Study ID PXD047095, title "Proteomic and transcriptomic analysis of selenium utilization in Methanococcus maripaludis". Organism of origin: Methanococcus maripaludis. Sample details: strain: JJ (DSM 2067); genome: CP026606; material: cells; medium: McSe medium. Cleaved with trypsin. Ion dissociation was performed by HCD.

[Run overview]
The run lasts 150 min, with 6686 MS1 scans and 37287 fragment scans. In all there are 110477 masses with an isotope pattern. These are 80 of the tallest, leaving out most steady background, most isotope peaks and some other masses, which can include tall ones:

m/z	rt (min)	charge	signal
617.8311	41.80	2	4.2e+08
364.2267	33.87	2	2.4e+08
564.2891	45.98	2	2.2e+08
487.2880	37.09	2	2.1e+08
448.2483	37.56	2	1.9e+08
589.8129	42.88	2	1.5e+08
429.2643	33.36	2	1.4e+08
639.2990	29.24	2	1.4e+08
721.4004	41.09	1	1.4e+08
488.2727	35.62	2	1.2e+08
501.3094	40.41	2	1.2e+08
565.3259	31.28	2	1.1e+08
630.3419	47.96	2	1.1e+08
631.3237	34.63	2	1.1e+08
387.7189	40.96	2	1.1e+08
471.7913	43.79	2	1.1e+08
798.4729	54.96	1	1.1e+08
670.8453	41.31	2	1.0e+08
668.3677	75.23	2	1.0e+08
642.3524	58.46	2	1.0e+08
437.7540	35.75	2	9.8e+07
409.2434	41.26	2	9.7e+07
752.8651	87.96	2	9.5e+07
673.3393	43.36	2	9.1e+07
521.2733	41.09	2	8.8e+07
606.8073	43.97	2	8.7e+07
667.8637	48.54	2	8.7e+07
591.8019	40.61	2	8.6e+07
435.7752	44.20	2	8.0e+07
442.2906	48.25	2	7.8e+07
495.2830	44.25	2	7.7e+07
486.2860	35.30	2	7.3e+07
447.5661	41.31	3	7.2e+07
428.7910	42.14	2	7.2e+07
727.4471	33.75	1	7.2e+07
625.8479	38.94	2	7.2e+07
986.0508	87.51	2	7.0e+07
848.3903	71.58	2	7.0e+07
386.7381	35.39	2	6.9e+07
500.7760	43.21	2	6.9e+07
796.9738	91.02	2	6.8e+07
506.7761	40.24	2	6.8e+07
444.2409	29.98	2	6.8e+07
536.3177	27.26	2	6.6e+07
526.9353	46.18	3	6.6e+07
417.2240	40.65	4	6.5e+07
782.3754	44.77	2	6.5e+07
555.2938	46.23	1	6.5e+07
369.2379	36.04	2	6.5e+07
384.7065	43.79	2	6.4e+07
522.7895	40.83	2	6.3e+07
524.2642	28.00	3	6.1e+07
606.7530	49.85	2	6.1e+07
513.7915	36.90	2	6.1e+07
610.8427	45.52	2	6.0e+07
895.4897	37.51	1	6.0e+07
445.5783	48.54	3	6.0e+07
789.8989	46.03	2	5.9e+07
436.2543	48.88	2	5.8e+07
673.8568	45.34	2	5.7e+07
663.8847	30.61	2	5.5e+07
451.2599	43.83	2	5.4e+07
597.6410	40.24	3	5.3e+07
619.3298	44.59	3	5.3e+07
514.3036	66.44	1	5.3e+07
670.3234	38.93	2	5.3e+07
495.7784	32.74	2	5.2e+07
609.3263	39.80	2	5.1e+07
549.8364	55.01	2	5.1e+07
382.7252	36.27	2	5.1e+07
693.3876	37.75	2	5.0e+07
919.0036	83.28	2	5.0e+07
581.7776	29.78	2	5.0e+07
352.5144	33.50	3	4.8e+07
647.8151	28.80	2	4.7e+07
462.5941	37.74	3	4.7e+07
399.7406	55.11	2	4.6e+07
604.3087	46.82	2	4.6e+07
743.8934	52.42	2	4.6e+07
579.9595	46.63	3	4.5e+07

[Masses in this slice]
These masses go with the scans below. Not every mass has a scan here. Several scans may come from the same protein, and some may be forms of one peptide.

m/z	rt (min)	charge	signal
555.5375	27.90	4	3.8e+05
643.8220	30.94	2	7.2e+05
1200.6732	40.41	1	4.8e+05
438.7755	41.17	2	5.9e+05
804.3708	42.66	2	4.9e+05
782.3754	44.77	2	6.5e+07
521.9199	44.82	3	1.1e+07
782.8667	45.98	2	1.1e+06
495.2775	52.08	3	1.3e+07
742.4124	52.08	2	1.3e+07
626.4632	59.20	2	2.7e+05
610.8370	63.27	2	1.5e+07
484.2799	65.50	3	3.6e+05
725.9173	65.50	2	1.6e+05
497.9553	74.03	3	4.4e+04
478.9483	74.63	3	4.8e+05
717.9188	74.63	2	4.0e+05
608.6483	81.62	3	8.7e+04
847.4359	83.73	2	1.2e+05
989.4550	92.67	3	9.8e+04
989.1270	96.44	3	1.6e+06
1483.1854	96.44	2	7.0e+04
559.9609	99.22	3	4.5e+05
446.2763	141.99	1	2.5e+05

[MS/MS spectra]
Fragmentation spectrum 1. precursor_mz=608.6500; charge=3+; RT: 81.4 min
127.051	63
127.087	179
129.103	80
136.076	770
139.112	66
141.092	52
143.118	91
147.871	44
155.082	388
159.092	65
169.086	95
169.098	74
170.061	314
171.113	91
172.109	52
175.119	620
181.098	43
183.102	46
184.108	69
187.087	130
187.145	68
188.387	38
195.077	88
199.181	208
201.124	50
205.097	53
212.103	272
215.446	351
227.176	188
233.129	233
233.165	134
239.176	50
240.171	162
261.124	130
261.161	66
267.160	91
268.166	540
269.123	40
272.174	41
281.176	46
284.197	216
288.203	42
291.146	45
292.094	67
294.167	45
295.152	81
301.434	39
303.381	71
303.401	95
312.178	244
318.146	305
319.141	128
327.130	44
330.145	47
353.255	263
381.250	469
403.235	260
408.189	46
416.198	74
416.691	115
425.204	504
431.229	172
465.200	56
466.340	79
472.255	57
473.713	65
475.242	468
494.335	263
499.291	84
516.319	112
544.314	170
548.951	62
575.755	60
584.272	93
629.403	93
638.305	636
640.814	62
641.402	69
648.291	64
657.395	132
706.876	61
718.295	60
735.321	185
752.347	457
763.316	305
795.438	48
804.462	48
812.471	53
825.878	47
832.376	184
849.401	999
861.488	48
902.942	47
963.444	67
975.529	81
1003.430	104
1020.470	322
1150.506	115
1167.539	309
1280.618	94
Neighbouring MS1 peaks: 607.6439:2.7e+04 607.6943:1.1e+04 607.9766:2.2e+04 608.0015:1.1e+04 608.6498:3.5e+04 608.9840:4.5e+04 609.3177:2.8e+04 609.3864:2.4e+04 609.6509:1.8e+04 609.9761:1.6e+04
Likeliest peptide: YPGIIIFGNPNYYHR
P(correct): 0.95
Peak assignments: [(127.087, "int PG-CO"), (136.076, "Imm-Y"), (143.118, "int GI-CO"), (155.082, "int PG"), (171.113, "int GI"), (175.119, "y1"), (184.108, "int NP-CO"), (199.181, "int II-CO"), (205.097, "int FG"), (212.103, "int NP"), (227.176, "int II"), (233.129, "a2"), (233.165, "int IF-CO"), (261.124, "b2"), (261.161, "int IF"), (268.166, "int PGI"), (269.123, "int GNP"), (284.197, "int GII"), (294.167, "y2-H2O"), (295.152, "y2-NH3"), (312.178, "y2"), (318.146, "b3"), (319.141, "int FGN"), (381.250, "int PGII"), (403.235, "a4"), (416.691, "y6-NH3++"), (425.204, "y6++"), (431.229, "b4"), (473.713, "y7-NH3++"), (475.242, "y3"), (494.335, "int PGIII"), (516.319, "a5"), (544.314, "b5"), (575.755, "y9-NH3++"), (584.272, "y9++"), (629.403, "a6"), (638.305, "y4"), (640.814, "y10++"), (641.402, "int PGIIIF"), (657.395, "b6"), (735.321, "y5-NH3"), (752.347, "y5"), (804.462, "b7"), (832.376, "y6-NH3"), (849.401, "y6"), (861.488, "b8"), (963.444, "y7"), (975.529, "b9"), (1003.430, "y8-NH3"), (1020.470, "y8"), (1150.506, "y9-NH3"), (1167.539, "y9"), (1280.618, "y10")]

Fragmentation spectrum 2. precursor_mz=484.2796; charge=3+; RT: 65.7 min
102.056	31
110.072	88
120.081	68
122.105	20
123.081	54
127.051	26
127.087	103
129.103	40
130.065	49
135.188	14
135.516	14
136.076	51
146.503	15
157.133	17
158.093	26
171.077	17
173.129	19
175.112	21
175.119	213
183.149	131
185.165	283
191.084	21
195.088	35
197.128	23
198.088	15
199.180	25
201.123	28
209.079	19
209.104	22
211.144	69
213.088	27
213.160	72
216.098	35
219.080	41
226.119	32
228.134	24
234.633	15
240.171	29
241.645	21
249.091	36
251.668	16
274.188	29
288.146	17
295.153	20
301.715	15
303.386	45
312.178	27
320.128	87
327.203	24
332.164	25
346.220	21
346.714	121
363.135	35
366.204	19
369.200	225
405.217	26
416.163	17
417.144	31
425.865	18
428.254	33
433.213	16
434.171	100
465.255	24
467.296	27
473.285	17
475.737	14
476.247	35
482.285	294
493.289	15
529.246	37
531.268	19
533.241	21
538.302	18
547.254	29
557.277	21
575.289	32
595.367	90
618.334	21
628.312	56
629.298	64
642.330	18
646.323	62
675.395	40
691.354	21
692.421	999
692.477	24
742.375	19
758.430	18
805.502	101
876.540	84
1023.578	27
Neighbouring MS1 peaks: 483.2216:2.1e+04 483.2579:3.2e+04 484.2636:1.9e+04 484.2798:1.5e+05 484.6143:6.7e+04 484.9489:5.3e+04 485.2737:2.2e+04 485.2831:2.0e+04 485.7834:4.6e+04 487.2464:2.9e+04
Likeliest peptide: VLNTM[Oxidation]ALPIIGHR
P(correct): 0.99
Peak assignments: [(110.072, "Imm-H"), (158.093, "y1-NH3"), (175.119, "y1"), (183.149, "int LP-CO"), (185.165, "a2"), (191.084, "int M[Oxidation]A-CO"), (195.088, "int GH"), (198.088, "int NT-H2O"), (211.144, "int LP"), (213.160, "b2"), (216.098, "int NT"), (219.080, "int M[Oxidation]A"), (228.134, "int LN"), (241.645, "y4++"), (249.091, "int TM[Oxidation]"), (295.153, "y2-NH3"), (312.178, "y2"), (320.128, "int TM[Oxidation]A"), (327.203, "b3"), (332.164, "int M[Oxidation]AL"), (346.714, "y6++"), (363.135, "int NTM[Oxidation]"), (369.200, "y3"), (428.254, "b4"), (433.213, "int TM[Oxidation]AL"), (434.171, "int NTM[Oxidation]A"), (465.255, "y4-NH3"), (482.285, "y4"), (557.277, "b5-H2O"), (575.289, "b5"), (595.367, "y5"), (628.312, "b6-H2O"), (629.298, "b6-NH3"), (646.323, "b6"), (675.395, "y6-NH3"), (692.421, "y6"), (742.375, "b7-NH3"), (805.502, "y7"), (876.540, "y8"), (1023.578, "y9")]

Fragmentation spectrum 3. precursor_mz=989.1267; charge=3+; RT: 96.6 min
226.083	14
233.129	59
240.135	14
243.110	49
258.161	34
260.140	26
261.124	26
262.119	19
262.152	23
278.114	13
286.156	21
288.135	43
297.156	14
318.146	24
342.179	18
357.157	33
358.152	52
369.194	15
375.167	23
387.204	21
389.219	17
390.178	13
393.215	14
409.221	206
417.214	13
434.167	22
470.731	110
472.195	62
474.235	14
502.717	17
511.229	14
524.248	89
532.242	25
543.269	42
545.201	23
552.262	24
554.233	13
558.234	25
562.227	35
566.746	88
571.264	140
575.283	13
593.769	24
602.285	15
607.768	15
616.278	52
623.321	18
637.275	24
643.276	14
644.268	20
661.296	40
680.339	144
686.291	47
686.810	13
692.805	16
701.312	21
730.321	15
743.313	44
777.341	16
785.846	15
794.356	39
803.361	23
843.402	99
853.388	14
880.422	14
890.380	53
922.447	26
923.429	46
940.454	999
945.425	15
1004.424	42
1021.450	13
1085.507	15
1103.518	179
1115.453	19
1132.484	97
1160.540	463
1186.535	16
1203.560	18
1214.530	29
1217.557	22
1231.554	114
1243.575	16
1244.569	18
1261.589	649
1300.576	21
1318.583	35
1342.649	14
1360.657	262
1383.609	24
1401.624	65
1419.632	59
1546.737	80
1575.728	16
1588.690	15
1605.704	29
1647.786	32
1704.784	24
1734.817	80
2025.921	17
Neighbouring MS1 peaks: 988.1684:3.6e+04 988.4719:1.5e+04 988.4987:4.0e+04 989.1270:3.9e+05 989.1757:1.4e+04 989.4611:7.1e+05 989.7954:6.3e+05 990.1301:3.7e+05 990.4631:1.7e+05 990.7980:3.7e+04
Likeliest peptide: GHYNVN[Deamidated]GFNQVSTWVTGYPYGVDFSR
P(correct): 0.99
Peak assignments: [(233.129, "int YP-CO"), (243.110, "int NQ"), (258.161, "int WV-CO"), (260.140, "int TW-CO"), (261.124, "int YP"), (262.119, "int FN"), (262.152, "y2"), (278.114, "int YN"), (286.156, "int WV"), (288.135, "int TW"), (318.146, "int GYP"), (342.179, "int NQV"), (357.157, "int STW-H2O"), (358.152, "b3"), (369.194, "int TWV-H2O"), (375.167, "int STW"), (387.204, "int TWV"), (390.178, "int FNQ"), (409.221, "y3"), (417.214, "int PYGV"), (434.167, "int N[Deamidated]GFN"), (470.731, "y8++"), (472.195, "b4"), (474.235, "int VSTW"), (502.717, "b9++"), (524.248, "y4"), (532.242, "int PYGVD"), (543.269, "a5"), (552.262, "y9++"), (554.233, "b5-NH3"), (558.234, "b10-NH3++"), (566.746, "b10++"), (571.264, "b5"), (607.768, "b11-NH3++"), (616.278, "b11++"), (623.321, "y5"), (680.339, "y6"), (686.291, "b6"), (701.312, "b13-H2O++"), (743.313, "b7"), (794.356, "b14-H2O++"), (803.361, "b14++"), (843.402, "y7"), (890.380, "b8"), (922.447, "y8-H2O"), (923.429, "y8-NH3"), (940.454, "y8"), (1004.424, "b9"), (1085.507, "y9-H2O"), (1103.518, "y9"), (1115.453, "b10-NH3"), (1132.484, "b10"), (1160.540, "y10"), (1203.560, "a11"), (1214.530, "b11-NH3"), (1231.554, "b11"), (1243.575, "y11-H2O"), (1244.569, "y11-NH3"), (1261.589, "y11"), (1300.576, "b12-H2O"), (1318.583, "b12"), (1342.649, "y12-H2O"), (1360.657, "y12"), (1401.624, "b13-H2O"), (1419.632, "b13"), (1546.737, "y13"), (1588.690, "b14-NH3"), (1605.704, "b14"), (1647.786, "y14"), (1704.784, "b15"), (1734.817, "y15"), (2025.921, "b18")]

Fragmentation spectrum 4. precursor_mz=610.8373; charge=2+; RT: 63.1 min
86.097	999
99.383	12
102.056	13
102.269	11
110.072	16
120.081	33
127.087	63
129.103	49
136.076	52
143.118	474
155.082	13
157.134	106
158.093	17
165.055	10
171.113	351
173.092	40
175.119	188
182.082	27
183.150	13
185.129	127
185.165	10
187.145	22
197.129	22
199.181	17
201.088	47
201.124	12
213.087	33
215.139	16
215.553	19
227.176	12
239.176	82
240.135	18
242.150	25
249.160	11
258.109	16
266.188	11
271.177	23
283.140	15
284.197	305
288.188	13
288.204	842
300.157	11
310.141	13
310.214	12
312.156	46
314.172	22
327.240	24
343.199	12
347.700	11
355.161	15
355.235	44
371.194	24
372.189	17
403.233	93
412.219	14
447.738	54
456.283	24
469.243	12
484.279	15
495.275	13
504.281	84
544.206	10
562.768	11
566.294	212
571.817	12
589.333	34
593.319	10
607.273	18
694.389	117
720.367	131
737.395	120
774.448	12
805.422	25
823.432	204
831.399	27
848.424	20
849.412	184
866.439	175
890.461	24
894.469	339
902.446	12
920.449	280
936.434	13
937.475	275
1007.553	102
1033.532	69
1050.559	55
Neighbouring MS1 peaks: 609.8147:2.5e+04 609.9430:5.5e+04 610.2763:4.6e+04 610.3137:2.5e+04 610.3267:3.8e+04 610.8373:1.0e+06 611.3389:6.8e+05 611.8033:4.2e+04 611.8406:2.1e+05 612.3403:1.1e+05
Likeliest peptide: not identified

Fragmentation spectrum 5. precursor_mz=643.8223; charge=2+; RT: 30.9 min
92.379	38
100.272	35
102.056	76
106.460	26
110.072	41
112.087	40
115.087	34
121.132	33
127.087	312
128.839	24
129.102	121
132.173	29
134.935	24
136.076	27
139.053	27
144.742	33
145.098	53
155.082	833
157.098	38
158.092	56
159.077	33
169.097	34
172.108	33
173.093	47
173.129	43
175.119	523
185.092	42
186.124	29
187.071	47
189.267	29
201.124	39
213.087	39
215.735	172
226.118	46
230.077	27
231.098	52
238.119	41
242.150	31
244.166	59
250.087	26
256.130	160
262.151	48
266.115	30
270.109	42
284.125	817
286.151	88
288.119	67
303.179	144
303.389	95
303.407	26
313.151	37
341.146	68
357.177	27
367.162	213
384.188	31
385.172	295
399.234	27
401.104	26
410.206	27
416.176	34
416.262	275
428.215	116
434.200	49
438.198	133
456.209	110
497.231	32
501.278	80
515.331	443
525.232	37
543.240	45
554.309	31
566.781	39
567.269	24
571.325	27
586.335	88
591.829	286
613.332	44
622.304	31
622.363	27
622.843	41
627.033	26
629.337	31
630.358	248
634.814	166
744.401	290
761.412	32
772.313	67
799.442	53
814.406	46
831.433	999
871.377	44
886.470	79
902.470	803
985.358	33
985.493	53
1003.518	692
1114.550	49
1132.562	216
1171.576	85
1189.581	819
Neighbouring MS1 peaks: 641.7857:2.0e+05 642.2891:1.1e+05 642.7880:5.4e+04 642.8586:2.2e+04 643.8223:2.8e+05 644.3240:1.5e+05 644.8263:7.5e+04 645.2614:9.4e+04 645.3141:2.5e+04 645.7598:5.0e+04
Likeliest peptide: PGETASNDVLQR
P(correct): 0.99
Peak assignments: [(102.056, "Imm-E"), (112.087, "Imm-R-NH3"), (127.087, "a2"), (145.098, "int TA-CO"), (155.082, "b2"), (158.092, "y1-NH3"), (159.077, "int AS"), (173.093, "int TA"), (175.119, "y1"), (187.071, "int GE"), (213.087, "int ET-H2O"), (230.077, "int ND"), (231.098, "int ET"), (242.150, "int LQ"), (256.130, "a3"), (266.115, "b3-H2O"), (270.109, "int GET-H2O"), (284.125, "b3"), (286.151, "y2-NH3"), (288.119, "int GET"), (303.179, "y2"), (357.177, "a4"), (367.162, "b4-H2O"), (385.172, "b4"), (399.234, "y3-NH3"), (416.176, "int SNDV"), (416.262, "y3"), (428.215, "a5"), (438.198, "b5-H2O"), (456.209, "b5"), (515.331, "y4"), (525.232, "b6-H2O"), (543.240, "b6"), (566.781, "y10++"), (613.332, "y5-NH3"), (630.358, "y5"), (634.814, "p-H2O++"), (744.401, "y6"), (772.313, "b8"), (814.406, "y7-NH3"), (831.433, "y7"), (871.377, "b9"), (902.470, "y8"), (1003.518, "y9"), (1114.550, "y10-H2O"), (1132.562, "y10"), (1171.576, "y11-H2O"), (1189.581, "y11")]

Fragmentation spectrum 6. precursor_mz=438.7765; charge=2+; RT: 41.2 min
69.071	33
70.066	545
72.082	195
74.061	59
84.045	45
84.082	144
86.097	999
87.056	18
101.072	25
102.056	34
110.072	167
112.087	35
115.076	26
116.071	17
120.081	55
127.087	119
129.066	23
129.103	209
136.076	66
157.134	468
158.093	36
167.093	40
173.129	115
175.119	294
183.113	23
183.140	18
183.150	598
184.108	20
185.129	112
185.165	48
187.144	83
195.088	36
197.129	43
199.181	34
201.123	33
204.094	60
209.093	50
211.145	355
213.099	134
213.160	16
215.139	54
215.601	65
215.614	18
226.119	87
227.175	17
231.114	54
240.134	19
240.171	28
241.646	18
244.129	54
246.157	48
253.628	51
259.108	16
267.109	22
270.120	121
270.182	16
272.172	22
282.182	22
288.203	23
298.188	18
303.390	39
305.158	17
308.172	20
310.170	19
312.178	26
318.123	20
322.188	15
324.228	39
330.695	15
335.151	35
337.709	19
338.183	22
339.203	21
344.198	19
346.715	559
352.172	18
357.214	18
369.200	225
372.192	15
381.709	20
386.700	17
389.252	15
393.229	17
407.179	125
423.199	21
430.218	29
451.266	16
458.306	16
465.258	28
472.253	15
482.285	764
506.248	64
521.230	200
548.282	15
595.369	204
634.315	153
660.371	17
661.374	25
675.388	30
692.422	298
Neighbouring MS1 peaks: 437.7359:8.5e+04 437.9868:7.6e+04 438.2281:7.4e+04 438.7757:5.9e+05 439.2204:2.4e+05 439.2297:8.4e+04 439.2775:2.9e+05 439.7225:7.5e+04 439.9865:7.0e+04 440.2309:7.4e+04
Against scan 2, the neutral mass is about 574.28 Da lighter. Shared peaks include scan 2's y1, y2, y3, y4, y4++, y5, y6 and y6++.
Likeliest peptide: ALPIIGHR
P(correct): 0.99
Peak assignments: [(70.066, "Imm-P"), (86.097, "Imm-L/I"), (110.072, "Imm-H"), (112.087, "Imm-R-NH3"), (157.134, "a2"), (158.093, "y1-NH3"), (167.093, "int GH-CO"), (175.119, "y1"), (183.150, "int LP-CO"), (185.129, "b2"), (195.088, "int GH"), (199.181, "int II-CO"), (211.145, "int LP"), (227.175, "int II"), (241.646, "y4++"), (282.182, "b3"), (298.188, "y5++"), (308.172, "int IGH"), (312.178, "y2"), (324.228, "int LPI"), (346.715, "y6++"), (352.172, "y3-NH3"), (369.200, "y3"), (465.258, "y4-NH3"), (482.285, "y4"), (595.369, "y5"), (692.422, "y6")]

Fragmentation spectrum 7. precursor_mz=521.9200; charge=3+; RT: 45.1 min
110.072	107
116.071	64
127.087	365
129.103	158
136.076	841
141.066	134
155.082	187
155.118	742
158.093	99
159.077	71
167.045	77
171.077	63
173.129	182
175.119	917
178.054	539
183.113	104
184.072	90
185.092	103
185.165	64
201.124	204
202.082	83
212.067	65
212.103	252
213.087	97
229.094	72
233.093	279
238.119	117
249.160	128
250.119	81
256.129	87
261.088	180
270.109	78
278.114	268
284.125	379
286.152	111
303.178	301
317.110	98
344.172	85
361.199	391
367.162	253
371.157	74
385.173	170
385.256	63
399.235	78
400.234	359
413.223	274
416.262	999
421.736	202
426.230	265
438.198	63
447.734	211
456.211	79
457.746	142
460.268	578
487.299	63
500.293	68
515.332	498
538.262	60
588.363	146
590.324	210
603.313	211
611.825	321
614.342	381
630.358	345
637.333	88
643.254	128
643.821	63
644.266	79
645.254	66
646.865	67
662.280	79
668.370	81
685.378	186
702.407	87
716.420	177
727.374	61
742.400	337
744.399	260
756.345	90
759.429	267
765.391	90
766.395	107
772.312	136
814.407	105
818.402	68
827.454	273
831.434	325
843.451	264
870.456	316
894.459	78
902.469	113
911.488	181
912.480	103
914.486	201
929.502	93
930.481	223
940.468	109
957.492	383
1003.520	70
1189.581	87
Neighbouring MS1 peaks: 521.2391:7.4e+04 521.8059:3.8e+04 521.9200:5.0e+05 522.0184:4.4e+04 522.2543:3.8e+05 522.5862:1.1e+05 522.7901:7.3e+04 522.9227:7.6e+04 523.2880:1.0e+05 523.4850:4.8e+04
Relative to scan 5, this peptide measures about 277.11 Da heavier. Recurring here: scan 5's y3, y4, y5, y6, y7, y8, y9 and y11. Moved by the same mass: that scan's b4 to 662.280 (b6 here).
Likeliest peptide: YNPGETASNDVLQR
P(correct): 0.99
Peak assignments: [(136.076, "Imm-Y"), (158.093, "y1-NH3"), (175.119, "y1"), (250.119, "a2"), (261.088, "b2-NH3"), (278.114, "b2"), (284.125, "int PGE"), (286.152, "y2-NH3"), (303.178, "y2"), (317.110, "int SND"), (385.173, "int PGET"), (399.235, "y3-NH3"), (416.262, "y3"), (456.211, "int PGETA"), (515.332, "y4"), (630.358, "y5"), (643.821, "y12++"), (644.266, "b6-H2O"), (645.254, "b6-NH3"), (662.280, "b6"), (727.374, "y6-NH3"), (744.399, "y6"), (814.407, "y7-NH3"), (831.434, "y7"), (902.469, "y8"), (1003.520, "y9"), (1189.581, "y11")]

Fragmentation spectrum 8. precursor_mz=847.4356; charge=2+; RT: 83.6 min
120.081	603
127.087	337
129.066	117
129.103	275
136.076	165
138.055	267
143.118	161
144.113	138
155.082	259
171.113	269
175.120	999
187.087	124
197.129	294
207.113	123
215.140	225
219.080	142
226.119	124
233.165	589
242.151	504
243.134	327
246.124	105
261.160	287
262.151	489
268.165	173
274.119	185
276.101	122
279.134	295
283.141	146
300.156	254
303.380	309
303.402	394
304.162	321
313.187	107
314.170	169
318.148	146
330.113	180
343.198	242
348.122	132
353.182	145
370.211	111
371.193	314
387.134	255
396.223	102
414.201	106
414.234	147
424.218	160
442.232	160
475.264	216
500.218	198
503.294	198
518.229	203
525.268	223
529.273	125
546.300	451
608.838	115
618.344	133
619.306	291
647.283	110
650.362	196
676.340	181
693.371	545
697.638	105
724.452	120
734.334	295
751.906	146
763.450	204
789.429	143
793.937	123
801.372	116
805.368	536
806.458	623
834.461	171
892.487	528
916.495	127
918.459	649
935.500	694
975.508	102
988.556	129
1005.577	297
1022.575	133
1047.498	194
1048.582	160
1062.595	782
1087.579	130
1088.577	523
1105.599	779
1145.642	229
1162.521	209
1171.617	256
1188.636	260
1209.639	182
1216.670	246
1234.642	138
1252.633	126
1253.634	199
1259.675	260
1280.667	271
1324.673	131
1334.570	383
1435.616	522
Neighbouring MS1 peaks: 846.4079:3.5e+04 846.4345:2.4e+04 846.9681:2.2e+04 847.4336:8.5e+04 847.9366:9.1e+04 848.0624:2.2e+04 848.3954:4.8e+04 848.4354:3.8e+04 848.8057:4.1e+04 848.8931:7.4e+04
Likeliest peptide: AGLEAM[Oxidation]GLELFAK[Carbamyl]ER
P(correct): 0.90
Peak assignments: [(120.081, "Imm-F"), (129.066, "b2"), (175.120, "y1"), (242.151, "b3"), (276.101, "int AM[Oxidation]G"), (300.156, "int GLE"), (304.162, "y2"), (314.170, "int LEA"), (318.148, "int M[Oxidation]GL"), (330.113, "int EAM[Oxidation]-H2O"), (343.198, "a4"), (348.122, "int EAM[Oxidation]"), (353.182, "b4-H2O"), (371.193, "b4"), (414.234, "a5"), (424.218, "b5-H2O"), (442.232, "b5"), (475.264, "y3"), (525.268, "b6-CH4SO"), (529.273, "y4-NH3"), (546.300, "y4"), (676.340, "y5-NH3"), (693.371, "y5"), (789.429, "y6-NH3"), (806.458, "y6"), (918.459, "y7-NH3"), (935.500, "y7"), (1048.582, "y8"), (1087.579, "y9-H2O"), (1088.577, "y9-NH3"), (1105.599, "y9"), (1188.636, "y10-CH4SO"), (1234.642, "y10-H2O"), (1252.633, "y10"), (1259.675, "y11-CH4SO")]

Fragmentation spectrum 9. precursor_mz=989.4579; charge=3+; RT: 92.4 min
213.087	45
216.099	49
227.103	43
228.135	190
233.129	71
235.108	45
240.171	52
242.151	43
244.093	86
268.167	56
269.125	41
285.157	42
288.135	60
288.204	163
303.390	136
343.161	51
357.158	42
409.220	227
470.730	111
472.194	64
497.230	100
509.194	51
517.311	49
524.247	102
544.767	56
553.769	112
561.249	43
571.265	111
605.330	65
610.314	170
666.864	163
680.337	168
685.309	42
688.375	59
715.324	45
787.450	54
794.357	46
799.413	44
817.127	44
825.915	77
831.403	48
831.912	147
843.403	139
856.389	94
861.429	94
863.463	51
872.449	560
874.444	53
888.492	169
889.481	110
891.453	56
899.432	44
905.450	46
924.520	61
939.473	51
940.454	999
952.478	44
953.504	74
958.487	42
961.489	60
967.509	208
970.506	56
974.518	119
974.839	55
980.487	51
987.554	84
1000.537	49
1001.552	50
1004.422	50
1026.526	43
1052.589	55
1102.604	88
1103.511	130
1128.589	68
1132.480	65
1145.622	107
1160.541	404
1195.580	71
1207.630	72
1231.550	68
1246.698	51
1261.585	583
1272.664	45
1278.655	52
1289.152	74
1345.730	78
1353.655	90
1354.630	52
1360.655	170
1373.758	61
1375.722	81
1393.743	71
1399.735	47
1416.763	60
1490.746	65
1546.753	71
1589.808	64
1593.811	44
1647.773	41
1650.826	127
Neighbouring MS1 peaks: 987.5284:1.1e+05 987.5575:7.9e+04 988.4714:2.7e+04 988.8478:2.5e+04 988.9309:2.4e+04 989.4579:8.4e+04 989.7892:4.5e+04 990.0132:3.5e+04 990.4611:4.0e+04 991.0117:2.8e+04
Likeliest peptide: GHYNVNGFN[Deamidated]QVSTWVTGYPYGVDFSR via the M+1 peak
P(correct): 0.90
Peak assignments: [(343.161, "b6++"), (409.220, "y3"), (470.730, "y8++"), (472.194, "b4"), (524.247, "y4"), (571.265, "b5"), (680.337, "y6"), (685.309, "b6"), (794.357, "b14-H2O++"), (843.403, "y7"), (940.454, "y8"), (1004.422, "b9"), (1103.511, "y9"), (1132.480, "b10"), (1160.541, "y10"), (1231.550, "b11"), (1261.585, "y11"), (1360.655, "y12"), (1647.773, "y14")]

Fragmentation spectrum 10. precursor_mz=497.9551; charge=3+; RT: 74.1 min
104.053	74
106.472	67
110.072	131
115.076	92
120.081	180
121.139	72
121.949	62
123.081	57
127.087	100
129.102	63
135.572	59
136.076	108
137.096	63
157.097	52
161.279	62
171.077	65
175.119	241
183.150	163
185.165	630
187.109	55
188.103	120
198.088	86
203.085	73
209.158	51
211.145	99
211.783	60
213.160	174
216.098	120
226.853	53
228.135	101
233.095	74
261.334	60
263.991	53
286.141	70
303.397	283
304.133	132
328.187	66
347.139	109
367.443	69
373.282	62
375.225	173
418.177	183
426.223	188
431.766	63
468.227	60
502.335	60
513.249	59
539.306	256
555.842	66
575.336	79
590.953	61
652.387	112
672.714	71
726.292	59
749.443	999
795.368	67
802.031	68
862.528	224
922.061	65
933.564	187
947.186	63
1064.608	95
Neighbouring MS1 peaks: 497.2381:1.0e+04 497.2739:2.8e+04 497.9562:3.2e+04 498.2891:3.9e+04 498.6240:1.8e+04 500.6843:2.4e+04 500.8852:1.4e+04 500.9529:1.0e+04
Compared with scan 2, this peptide measures about 41.03 Da heavier. Shared peaks include that scan's b2 and y1. Moved by the same mass: scan 2's y9 to 1064.608.
Likeliest peptide: VLNTMALPIIGH[Carbamidomethyl]R
P(correct): 0.75
Peak assignments: [(104.053, "Imm-M"), (110.072, "Imm-H"), (175.119, "y1"), (183.150, "int LP-CO"), (185.165, "a2"), (188.103, "int NT-CO"), (198.088, "int NT-H2O"), (203.085, "int MA"), (211.145, "int LP"), (213.160, "b2"), (216.098, "int NT"), (228.135, "int LN"), (233.095, "int TM"), (304.133, "int TMA"), (347.139, "int NTM"), (375.225, "y6++"), (418.177, "int NTMA"), (426.223, "y3"), (431.766, "y7++"), (539.306, "y4"), (652.387, "y5"), (749.443, "y6"), (862.528, "y7"), (933.564, "y8"), (1064.608, "y9")]

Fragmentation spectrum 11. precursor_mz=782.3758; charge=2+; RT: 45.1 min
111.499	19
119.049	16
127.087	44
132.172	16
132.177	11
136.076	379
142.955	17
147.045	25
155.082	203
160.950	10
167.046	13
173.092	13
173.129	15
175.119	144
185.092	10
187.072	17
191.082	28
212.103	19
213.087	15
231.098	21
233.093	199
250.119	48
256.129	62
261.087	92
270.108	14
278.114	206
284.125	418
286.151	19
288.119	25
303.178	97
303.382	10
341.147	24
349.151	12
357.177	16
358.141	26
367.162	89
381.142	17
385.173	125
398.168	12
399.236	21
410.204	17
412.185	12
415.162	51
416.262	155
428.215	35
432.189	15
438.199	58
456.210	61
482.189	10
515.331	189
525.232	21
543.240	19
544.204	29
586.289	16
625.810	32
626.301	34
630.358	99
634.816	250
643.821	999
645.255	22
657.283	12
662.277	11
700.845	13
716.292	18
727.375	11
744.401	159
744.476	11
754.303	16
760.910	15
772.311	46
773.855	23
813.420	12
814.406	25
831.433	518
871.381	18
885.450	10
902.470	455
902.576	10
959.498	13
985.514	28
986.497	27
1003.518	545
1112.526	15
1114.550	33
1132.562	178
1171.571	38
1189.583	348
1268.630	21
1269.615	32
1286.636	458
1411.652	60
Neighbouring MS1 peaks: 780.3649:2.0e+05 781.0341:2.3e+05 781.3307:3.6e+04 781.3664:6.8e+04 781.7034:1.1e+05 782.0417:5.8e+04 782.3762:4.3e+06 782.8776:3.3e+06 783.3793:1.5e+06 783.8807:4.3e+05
The same neutral mass as scan 7, in a different charge state and at about the same time. Recurring here: that scan's y4, y5, y6, y7, y8, y9, y11 and y12++.
Likeliest peptide: YNPGETASNDVLQR
P(correct): 0.99
Peak assignments: [(127.087, "int PG-CO"), (136.076, "Imm-Y"), (155.082, "int PG"), (173.092, "int TA"), (175.119, "y1"), (187.072, "int GE"), (212.103, "int NP"), (213.087, "int ET-H2O"), (231.098, "int ET"), (250.119, "a2"), (261.087, "b2-NH3"), (270.108, "int GET-H2O"), (278.114, "b2"), (284.125, "int PGE"), (286.151, "y2-NH3"), (288.119, "int GET"), (303.178, "y2"), (358.141, "b3-NH3"), (385.173, "int PGET"), (398.168, "int NPGE"), (399.236, "y3-NH3"), (415.162, "b4-NH3"), (416.262, "y3"), (432.189, "b4"), (456.210, "int PGETA"), (515.331, "y4"), (543.240, "int PGETAS"), (544.204, "b5-NH3"), (586.289, "y11-H2O++"), (630.358, "y5"), (634.816, "y12-H2O++"), (643.821, "y12++"), (645.255, "b6-NH3"), (662.277, "b6"), (700.845, "y13++"), (716.292, "b7-NH3"), (727.375, "y6-NH3"), (744.401, "y6"), (773.855, "p-NH3++"), (813.420, "y7-H2O"), (814.406, "y7-NH3"), (831.433, "y7"), (885.450, "y8-NH3"), (902.470, "y8"), (985.514, "y9-H2O"), (986.497, "y9-NH3"), (1003.518, "y9"), (1114.550, "y10-H2O"), (1132.562, "y10"), (1171.571, "y11-H2O"), (1189.583, "y11"), (1268.630, "y12-H2O"), (1269.615, "y12-NH3"), (1286.636, "y12")]

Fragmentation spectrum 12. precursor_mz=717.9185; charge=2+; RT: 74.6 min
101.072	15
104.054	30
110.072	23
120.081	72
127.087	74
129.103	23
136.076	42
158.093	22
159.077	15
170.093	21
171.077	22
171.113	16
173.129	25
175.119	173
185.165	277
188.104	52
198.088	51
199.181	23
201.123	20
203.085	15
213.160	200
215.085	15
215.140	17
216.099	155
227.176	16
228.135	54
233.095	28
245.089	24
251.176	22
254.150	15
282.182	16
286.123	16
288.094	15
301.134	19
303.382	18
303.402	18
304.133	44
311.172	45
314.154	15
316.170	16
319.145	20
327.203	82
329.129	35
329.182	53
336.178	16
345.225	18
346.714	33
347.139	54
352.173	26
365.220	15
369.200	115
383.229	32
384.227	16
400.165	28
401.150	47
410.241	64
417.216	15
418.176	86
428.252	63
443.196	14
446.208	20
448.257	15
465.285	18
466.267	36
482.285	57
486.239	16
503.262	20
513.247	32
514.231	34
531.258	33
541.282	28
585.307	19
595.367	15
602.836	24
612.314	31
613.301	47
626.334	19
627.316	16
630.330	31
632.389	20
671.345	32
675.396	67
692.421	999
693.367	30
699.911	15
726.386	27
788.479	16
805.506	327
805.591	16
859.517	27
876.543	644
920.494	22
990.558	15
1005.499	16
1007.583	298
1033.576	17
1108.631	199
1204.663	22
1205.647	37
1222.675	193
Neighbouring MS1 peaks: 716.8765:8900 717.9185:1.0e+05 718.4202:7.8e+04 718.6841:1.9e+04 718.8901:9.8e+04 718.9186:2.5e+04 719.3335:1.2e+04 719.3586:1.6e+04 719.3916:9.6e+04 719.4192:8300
Relative to scan 2, this peptide measures about 15.99 Da lighter. The peaks in common include that scan's y1, y3, y4, y5, y6, y6++, y7 and y8. Shifted by that mass: that scan's b6 to 630.330, y9 to 1007.583.
Likeliest peptide: VLNTMALPIIGHR
P(correct): 0.99
Peak assignments: [(104.054, "Imm-M"), (110.072, "Imm-H"), (158.093, "y1-NH3"), (171.113, "int IG"), (175.119, "y1"), (185.165, "a2"), (188.104, "int NT-CO"), (198.088, "int NT-H2O"), (199.181, "int II-CO"), (203.085, "int MA"), (213.160, "b2"), (215.085, "int TM-H2O"), (216.099, "int NT"), (227.176, "int II"), (228.135, "int LN"), (233.095, "int TM"), (282.182, "int ALP"), (286.123, "int TMA-H2O"), (304.133, "int TMA"), (311.172, "int LNT-H2O"), (316.170, "int MAL"), (327.203, "b3"), (329.129, "int NTM-H2O"), (329.182, "int LNT"), (346.714, "y6++"), (347.139, "int NTM"), (352.173, "y3-NH3"), (369.200, "y3"), (410.241, "b4-H2O"), (417.216, "int TMAL"), (418.176, "int NTMA"), (428.252, "b4"), (482.285, "y4"), (541.282, "b5-H2O"), (595.367, "y5"), (602.836, "y11-H2O++"), (612.314, "b6-H2O"), (613.301, "b6-NH3"), (630.330, "b6"), (675.396, "y6-NH3"), (692.421, "y6"), (726.386, "b7-NH3"), (788.479, "y7-NH3"), (805.506, "y7"), (859.517, "y8-NH3"), (876.543, "y8"), (990.558, "y9-NH3"), (1007.583, "y9"), (1108.631, "y10"), (1204.663, "y11-H2O"), (1205.647, "y11-NH3"), (1222.675, "y11")]

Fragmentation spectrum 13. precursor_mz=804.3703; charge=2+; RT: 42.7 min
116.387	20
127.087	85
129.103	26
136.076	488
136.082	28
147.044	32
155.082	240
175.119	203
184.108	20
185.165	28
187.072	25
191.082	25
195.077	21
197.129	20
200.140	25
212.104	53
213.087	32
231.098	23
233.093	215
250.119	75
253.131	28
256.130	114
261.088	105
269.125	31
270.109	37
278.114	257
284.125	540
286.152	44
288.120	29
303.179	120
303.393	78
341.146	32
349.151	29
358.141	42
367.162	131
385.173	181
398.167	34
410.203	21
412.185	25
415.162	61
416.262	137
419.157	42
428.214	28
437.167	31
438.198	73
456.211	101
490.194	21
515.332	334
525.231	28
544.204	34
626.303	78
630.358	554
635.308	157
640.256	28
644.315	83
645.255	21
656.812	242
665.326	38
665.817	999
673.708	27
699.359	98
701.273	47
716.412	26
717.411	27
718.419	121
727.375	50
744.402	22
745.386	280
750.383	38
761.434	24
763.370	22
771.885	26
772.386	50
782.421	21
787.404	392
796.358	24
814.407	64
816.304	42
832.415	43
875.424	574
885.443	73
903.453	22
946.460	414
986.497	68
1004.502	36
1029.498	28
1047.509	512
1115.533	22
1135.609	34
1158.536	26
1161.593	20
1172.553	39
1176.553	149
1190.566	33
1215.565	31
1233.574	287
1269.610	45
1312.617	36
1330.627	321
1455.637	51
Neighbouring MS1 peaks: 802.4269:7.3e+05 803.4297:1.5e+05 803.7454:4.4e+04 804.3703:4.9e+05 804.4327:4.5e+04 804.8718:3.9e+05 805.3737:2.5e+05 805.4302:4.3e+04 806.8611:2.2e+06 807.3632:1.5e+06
Likeliest peptide: no reliable match

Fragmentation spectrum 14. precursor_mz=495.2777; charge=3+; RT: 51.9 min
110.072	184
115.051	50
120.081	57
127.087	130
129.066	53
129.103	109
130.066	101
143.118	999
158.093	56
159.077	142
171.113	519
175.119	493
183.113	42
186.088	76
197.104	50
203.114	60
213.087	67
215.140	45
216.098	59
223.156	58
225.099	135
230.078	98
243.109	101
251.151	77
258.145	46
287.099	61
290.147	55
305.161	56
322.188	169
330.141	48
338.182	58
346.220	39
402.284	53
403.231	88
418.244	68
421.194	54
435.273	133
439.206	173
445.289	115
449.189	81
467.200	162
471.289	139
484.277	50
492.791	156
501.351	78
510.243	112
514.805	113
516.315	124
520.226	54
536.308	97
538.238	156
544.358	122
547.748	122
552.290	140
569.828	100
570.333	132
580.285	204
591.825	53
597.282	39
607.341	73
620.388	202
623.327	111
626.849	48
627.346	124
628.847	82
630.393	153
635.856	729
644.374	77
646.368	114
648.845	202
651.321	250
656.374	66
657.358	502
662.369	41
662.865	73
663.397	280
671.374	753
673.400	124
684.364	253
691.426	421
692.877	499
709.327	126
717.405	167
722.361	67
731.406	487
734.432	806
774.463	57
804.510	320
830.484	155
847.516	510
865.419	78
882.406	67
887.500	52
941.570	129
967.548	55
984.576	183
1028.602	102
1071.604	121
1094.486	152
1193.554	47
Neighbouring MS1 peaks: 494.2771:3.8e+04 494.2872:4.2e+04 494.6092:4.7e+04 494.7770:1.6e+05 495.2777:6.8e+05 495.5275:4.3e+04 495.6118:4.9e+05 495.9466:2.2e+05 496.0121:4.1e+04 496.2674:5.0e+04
Likeliest peptide: VAGGQSHLAGK[Carbamyl]IFR
P(correct): 0.85
Peak assignments: [(110.072, "Imm-H"), (115.051, "int GG"), (120.081, "Imm-F"), (129.066, "int AG"), (143.118, "a2"), (158.093, "y1-NH3"), (171.113, "b2"), (175.119, "y1"), (186.088, "int GQ"), (197.104, "int SH-CO"), (216.098, "int QS"), (223.156, "int HL-CO"), (225.099, "int SH"), (243.109, "int GGQ"), (251.151, "int HL"), (305.161, "y2-NH3"), (322.188, "y2"), (330.141, "int GGQS"), (338.182, "int SHL"), (418.244, "y3-NH3"), (435.273, "y3"), (484.277, "y8-NH3++"), (492.791, "y8++"), (536.308, "y9++"), (591.825, "y10-NH3++"), (628.847, "y11++"), (646.368, "y5-NH3"), (648.845, "y12-NH3++"), (657.358, "y12++"), (663.397, "y5"), (684.364, "y13-NH3++"), (692.877, "y13++"), (717.405, "y6-NH3"), (734.432, "y6"), (830.484, "y7-NH3"), (847.516, "y7"), (967.548, "y8-NH3"), (984.576, "y8"), (1071.604, "y9")]

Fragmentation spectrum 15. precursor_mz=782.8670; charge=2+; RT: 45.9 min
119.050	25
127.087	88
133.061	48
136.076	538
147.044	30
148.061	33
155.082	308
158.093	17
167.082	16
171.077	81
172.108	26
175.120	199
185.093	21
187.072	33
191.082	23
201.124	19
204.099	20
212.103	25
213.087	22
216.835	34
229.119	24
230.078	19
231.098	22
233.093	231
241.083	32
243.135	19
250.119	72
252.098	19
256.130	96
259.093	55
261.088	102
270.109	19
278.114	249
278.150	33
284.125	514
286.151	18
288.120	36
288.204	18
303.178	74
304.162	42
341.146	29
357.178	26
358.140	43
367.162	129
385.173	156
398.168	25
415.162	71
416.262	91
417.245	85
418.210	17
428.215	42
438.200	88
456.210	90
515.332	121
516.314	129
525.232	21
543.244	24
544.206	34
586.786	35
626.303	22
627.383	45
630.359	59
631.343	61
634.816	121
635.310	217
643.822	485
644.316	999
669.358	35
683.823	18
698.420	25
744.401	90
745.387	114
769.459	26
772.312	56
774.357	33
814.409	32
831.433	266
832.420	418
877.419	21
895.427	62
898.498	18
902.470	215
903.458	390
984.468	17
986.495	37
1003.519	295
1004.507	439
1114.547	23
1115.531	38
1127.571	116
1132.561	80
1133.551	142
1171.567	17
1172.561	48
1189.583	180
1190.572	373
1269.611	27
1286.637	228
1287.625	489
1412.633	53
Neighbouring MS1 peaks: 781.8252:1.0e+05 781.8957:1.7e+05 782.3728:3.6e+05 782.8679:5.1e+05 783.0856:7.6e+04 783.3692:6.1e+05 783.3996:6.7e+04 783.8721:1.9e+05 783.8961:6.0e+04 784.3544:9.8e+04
Against scan 7, the neutral mass is about 0.98 Da heavier. Recurring here: scan 7's b2, y1, y2, y3, y4 and y5. Moved by the same mass: scan 7's y6 to 745.387, y7 to 832.420, y8 to 903.458, y9 to 1004.507, y11 to 1190.572.
Likeliest peptide: YNPGETASN[Deamidated]DVLQR
P(correct): 0.85
Next best: YNPGETASNDVLQ[Deamidated]R, 0.10
Too few site-determining ions to place the modification firmly.
Peak assignments, taking the likeliest candidate: [(127.087, "int PG-CO"), (136.076, "Imm-Y"), (155.082, "int PG"), (158.093, "y1-NH3"), (175.120, "y1"), (187.072, "int GE"), (212.103, "int NP"), (213.087, "int ET-H2O"), (231.098, "int ET"), (250.119, "a2"), (261.088, "b2-NH3"), (270.109, "int GET-H2O"), (278.114, "b2"), (284.125, "int PGE"), (286.151, "y2-NH3"), (288.120, "int GET"), (303.178, "y2"), (358.140, "b3-NH3"), (385.173, "int PGET"), (398.168, "int NPGE"), (415.162, "b4-NH3"), (416.262, "y3"), (456.210, "int PGETA"), (515.332, "y4"), (543.244, "int PGETAS"), (544.206, "b5-NH3"), (586.786, "y11-H2O++"), (630.359, "y5"), (635.310, "y12-H2O++"), (644.316, "y12++"), (745.387, "y6"), (774.357, "p-NH3++"), (814.409, "y7-H2O"), (832.420, "y7"), (903.458, "y8"), (986.495, "y9-H2O"), (1004.507, "y9"), (1115.531, "y10-H2O"), (1133.551, "y10"), (1172.561, "y11-H2O"), (1190.572, "y11"), (1269.611, "y12-H2O"), (1287.625, "y12")]

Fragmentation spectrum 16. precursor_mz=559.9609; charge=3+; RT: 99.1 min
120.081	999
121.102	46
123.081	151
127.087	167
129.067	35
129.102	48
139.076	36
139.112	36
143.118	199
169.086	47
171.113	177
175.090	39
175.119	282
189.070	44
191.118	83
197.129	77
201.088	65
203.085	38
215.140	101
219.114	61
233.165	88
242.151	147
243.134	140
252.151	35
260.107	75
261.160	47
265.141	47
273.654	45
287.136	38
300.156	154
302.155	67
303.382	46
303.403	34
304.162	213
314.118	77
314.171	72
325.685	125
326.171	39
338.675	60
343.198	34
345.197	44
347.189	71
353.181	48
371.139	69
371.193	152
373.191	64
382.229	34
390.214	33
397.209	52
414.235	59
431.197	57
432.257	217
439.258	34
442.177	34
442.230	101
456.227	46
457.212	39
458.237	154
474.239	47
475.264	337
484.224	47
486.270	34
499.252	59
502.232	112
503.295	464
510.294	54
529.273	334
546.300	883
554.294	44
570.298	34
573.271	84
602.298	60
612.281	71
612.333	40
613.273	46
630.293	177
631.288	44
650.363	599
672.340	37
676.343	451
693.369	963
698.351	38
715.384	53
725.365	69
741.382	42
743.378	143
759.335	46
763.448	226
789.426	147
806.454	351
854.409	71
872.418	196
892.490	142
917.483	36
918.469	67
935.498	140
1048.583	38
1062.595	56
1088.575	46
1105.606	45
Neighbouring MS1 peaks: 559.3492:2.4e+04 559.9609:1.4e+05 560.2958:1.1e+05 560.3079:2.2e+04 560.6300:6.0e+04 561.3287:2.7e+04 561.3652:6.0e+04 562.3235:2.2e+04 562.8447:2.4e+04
Against scan 8, the neutral mass is about 16.00 Da lighter. Shared peaks include that scan's y2, y3, y4, y5, y6, y7, y8 and y9.
Likeliest peptide: AGLEAMGLELFAK[Carbamyl]ER
P(correct): 0.90
Peak assignments: [(120.081, "Imm-F"), (129.067, "b2"), (143.118, "int GL-CO"), (171.113, "int GL"), (175.090, "int AM-CO"), (175.119, "y1"), (189.070, "int MG"), (191.118, "int FA-CO"), (201.088, "int EA"), (203.085, "int AM"), (215.140, "int LE-CO"), (219.114, "int FA"), (233.165, "int LF-CO"), (242.151, "b3"), (243.134, "int LE"), (260.107, "int AMG"), (261.160, "int LF"), (265.141, "y4-NH3++"), (273.654, "y4++"), (287.136, "y2-NH3"), (300.156, "int GLE"), (302.155, "int MGL"), (304.162, "y2"), (314.171, "int LEA"), (338.675, "y5-NH3++"), (343.198, "a4"), (347.189, "y5++"), (353.181, "b4-H2O"), (371.193, "b4"), (373.191, "int AMGL"), (390.214, "int FAK[Carbamyl]"), (414.235, "a5"), (431.197, "int MGLE"), (442.230, "b5"), (458.237, "y3-NH3"), (475.264, "y3"), (503.295, "int LFAK[Carbamyl]"), (529.273, "y4-NH3"), (546.300, "y4"), (573.271, "b6"), (602.298, "a7"), (612.281, "b7-H2O"), (630.293, "b7"), (676.343, "y5-NH3"), (693.369, "y5"), (715.384, "a8"), (725.365, "b8-H2O"), (743.378, "b8"), (789.426, "y6-NH3"), (806.454, "y6"), (854.409, "b9-H2O"), (872.418, "b9"), (917.483, "y7-H2O"), (918.469, "y7-NH3"), (935.498, "y7"), (1048.583, "y8"), (1088.575, "y9-NH3"), (1105.606, "y9")]

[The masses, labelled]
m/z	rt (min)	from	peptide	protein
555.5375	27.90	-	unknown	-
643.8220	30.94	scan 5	PGETASNDVLQR	fwdB
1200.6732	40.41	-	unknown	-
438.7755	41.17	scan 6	ALPIIGHR	Aspartate aminotransferase-like enzyme (A0A7J9NLA8)
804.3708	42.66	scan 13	unknown	-
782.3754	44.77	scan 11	YNPGETASNDVLQR	fwdB
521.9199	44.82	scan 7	YNPGETASNDVLQR	fwdB
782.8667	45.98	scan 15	YNPGETASN[Deamidated]DVLQR (site uncertain)	fwdB
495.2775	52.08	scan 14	VAGGQSHLAGK[Carbamyl]IFR	Aspartate aminotransferase-like enzyme (A0A7J9NLA8)
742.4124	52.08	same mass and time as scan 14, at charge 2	VAGGQSHLAGK[Carbamyl]IFR	Aspartate aminotransferase-like enzyme (A0A7J9NLA8)
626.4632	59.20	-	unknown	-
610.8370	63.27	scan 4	unknown	-
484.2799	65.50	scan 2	VLNTM[Oxidation]ALPIIGHR	Aspartate aminotransferase-like enzyme (A0A7J9NLA8)
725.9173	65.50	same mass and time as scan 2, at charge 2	VLNTM[Oxidation]ALPIIGHR	Aspartate aminotransferase-like enzyme (A0A7J9NLA8)
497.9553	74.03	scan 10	VLNTMALPIIGH[Carbamidomethyl]R (uncertain)	Aspartate aminotransferase-like enzyme (A0A7J9NLA8), if the peptide is right
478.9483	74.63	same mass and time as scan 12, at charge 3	VLNTMALPIIGHR	Aspartate aminotransferase-like enzyme (A0A7J9NLA8)
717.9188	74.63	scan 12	VLNTMALPIIGHR	Aspartate aminotransferase-like enzyme (A0A7J9NLA8)
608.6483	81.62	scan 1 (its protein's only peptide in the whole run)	YPGIIIFGNPNYYHR	Acetyltransferase (GNAT) family protein (A0A2L1C991) (rests on one peptide)
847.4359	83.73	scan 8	AGLEAM[Oxidation]GLELFAK[Carbamyl]ER	Aspartate aminotransferase-like enzyme (A0A7J9NLA8)
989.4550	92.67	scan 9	GHYNVNGFN[Deamidated]QVSTWVTGYPYGVDFSR via the M+1 peak	fwdB
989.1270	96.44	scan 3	GHYNVN[Deamidated]GFNQVSTWVTGYPYGVDFSR	fwdB
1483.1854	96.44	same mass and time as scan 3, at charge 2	GHYNVN[Deamidated]GFNQVSTWVTGYPYGVDFSR	fwdB
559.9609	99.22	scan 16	AGLEAMGLELFAK[Carbamyl]ER	Aspartate aminotransferase-like enzyme (A0A7J9NLA8)
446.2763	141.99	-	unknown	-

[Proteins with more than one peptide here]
- Scans 2, 6, 8, 12, 14 and 16: 4 peptides of Aspartate aminotransferase-like enzyme (HNP88_000399, A0A7J9NLA8). These scans cover residues 22-34, 280-294 and 326-339 of its 382 residues. Scan 10 may belong here too.
- Scans 3, 5, 7, 9, 11 and 15: 3 peptides of Tungsten-containing formylmethanofuran dehydrogenase 2 subunit B (fwdB, Q6LWL8). These scans cover residues 292-317 and 322-335 of its 434 residues.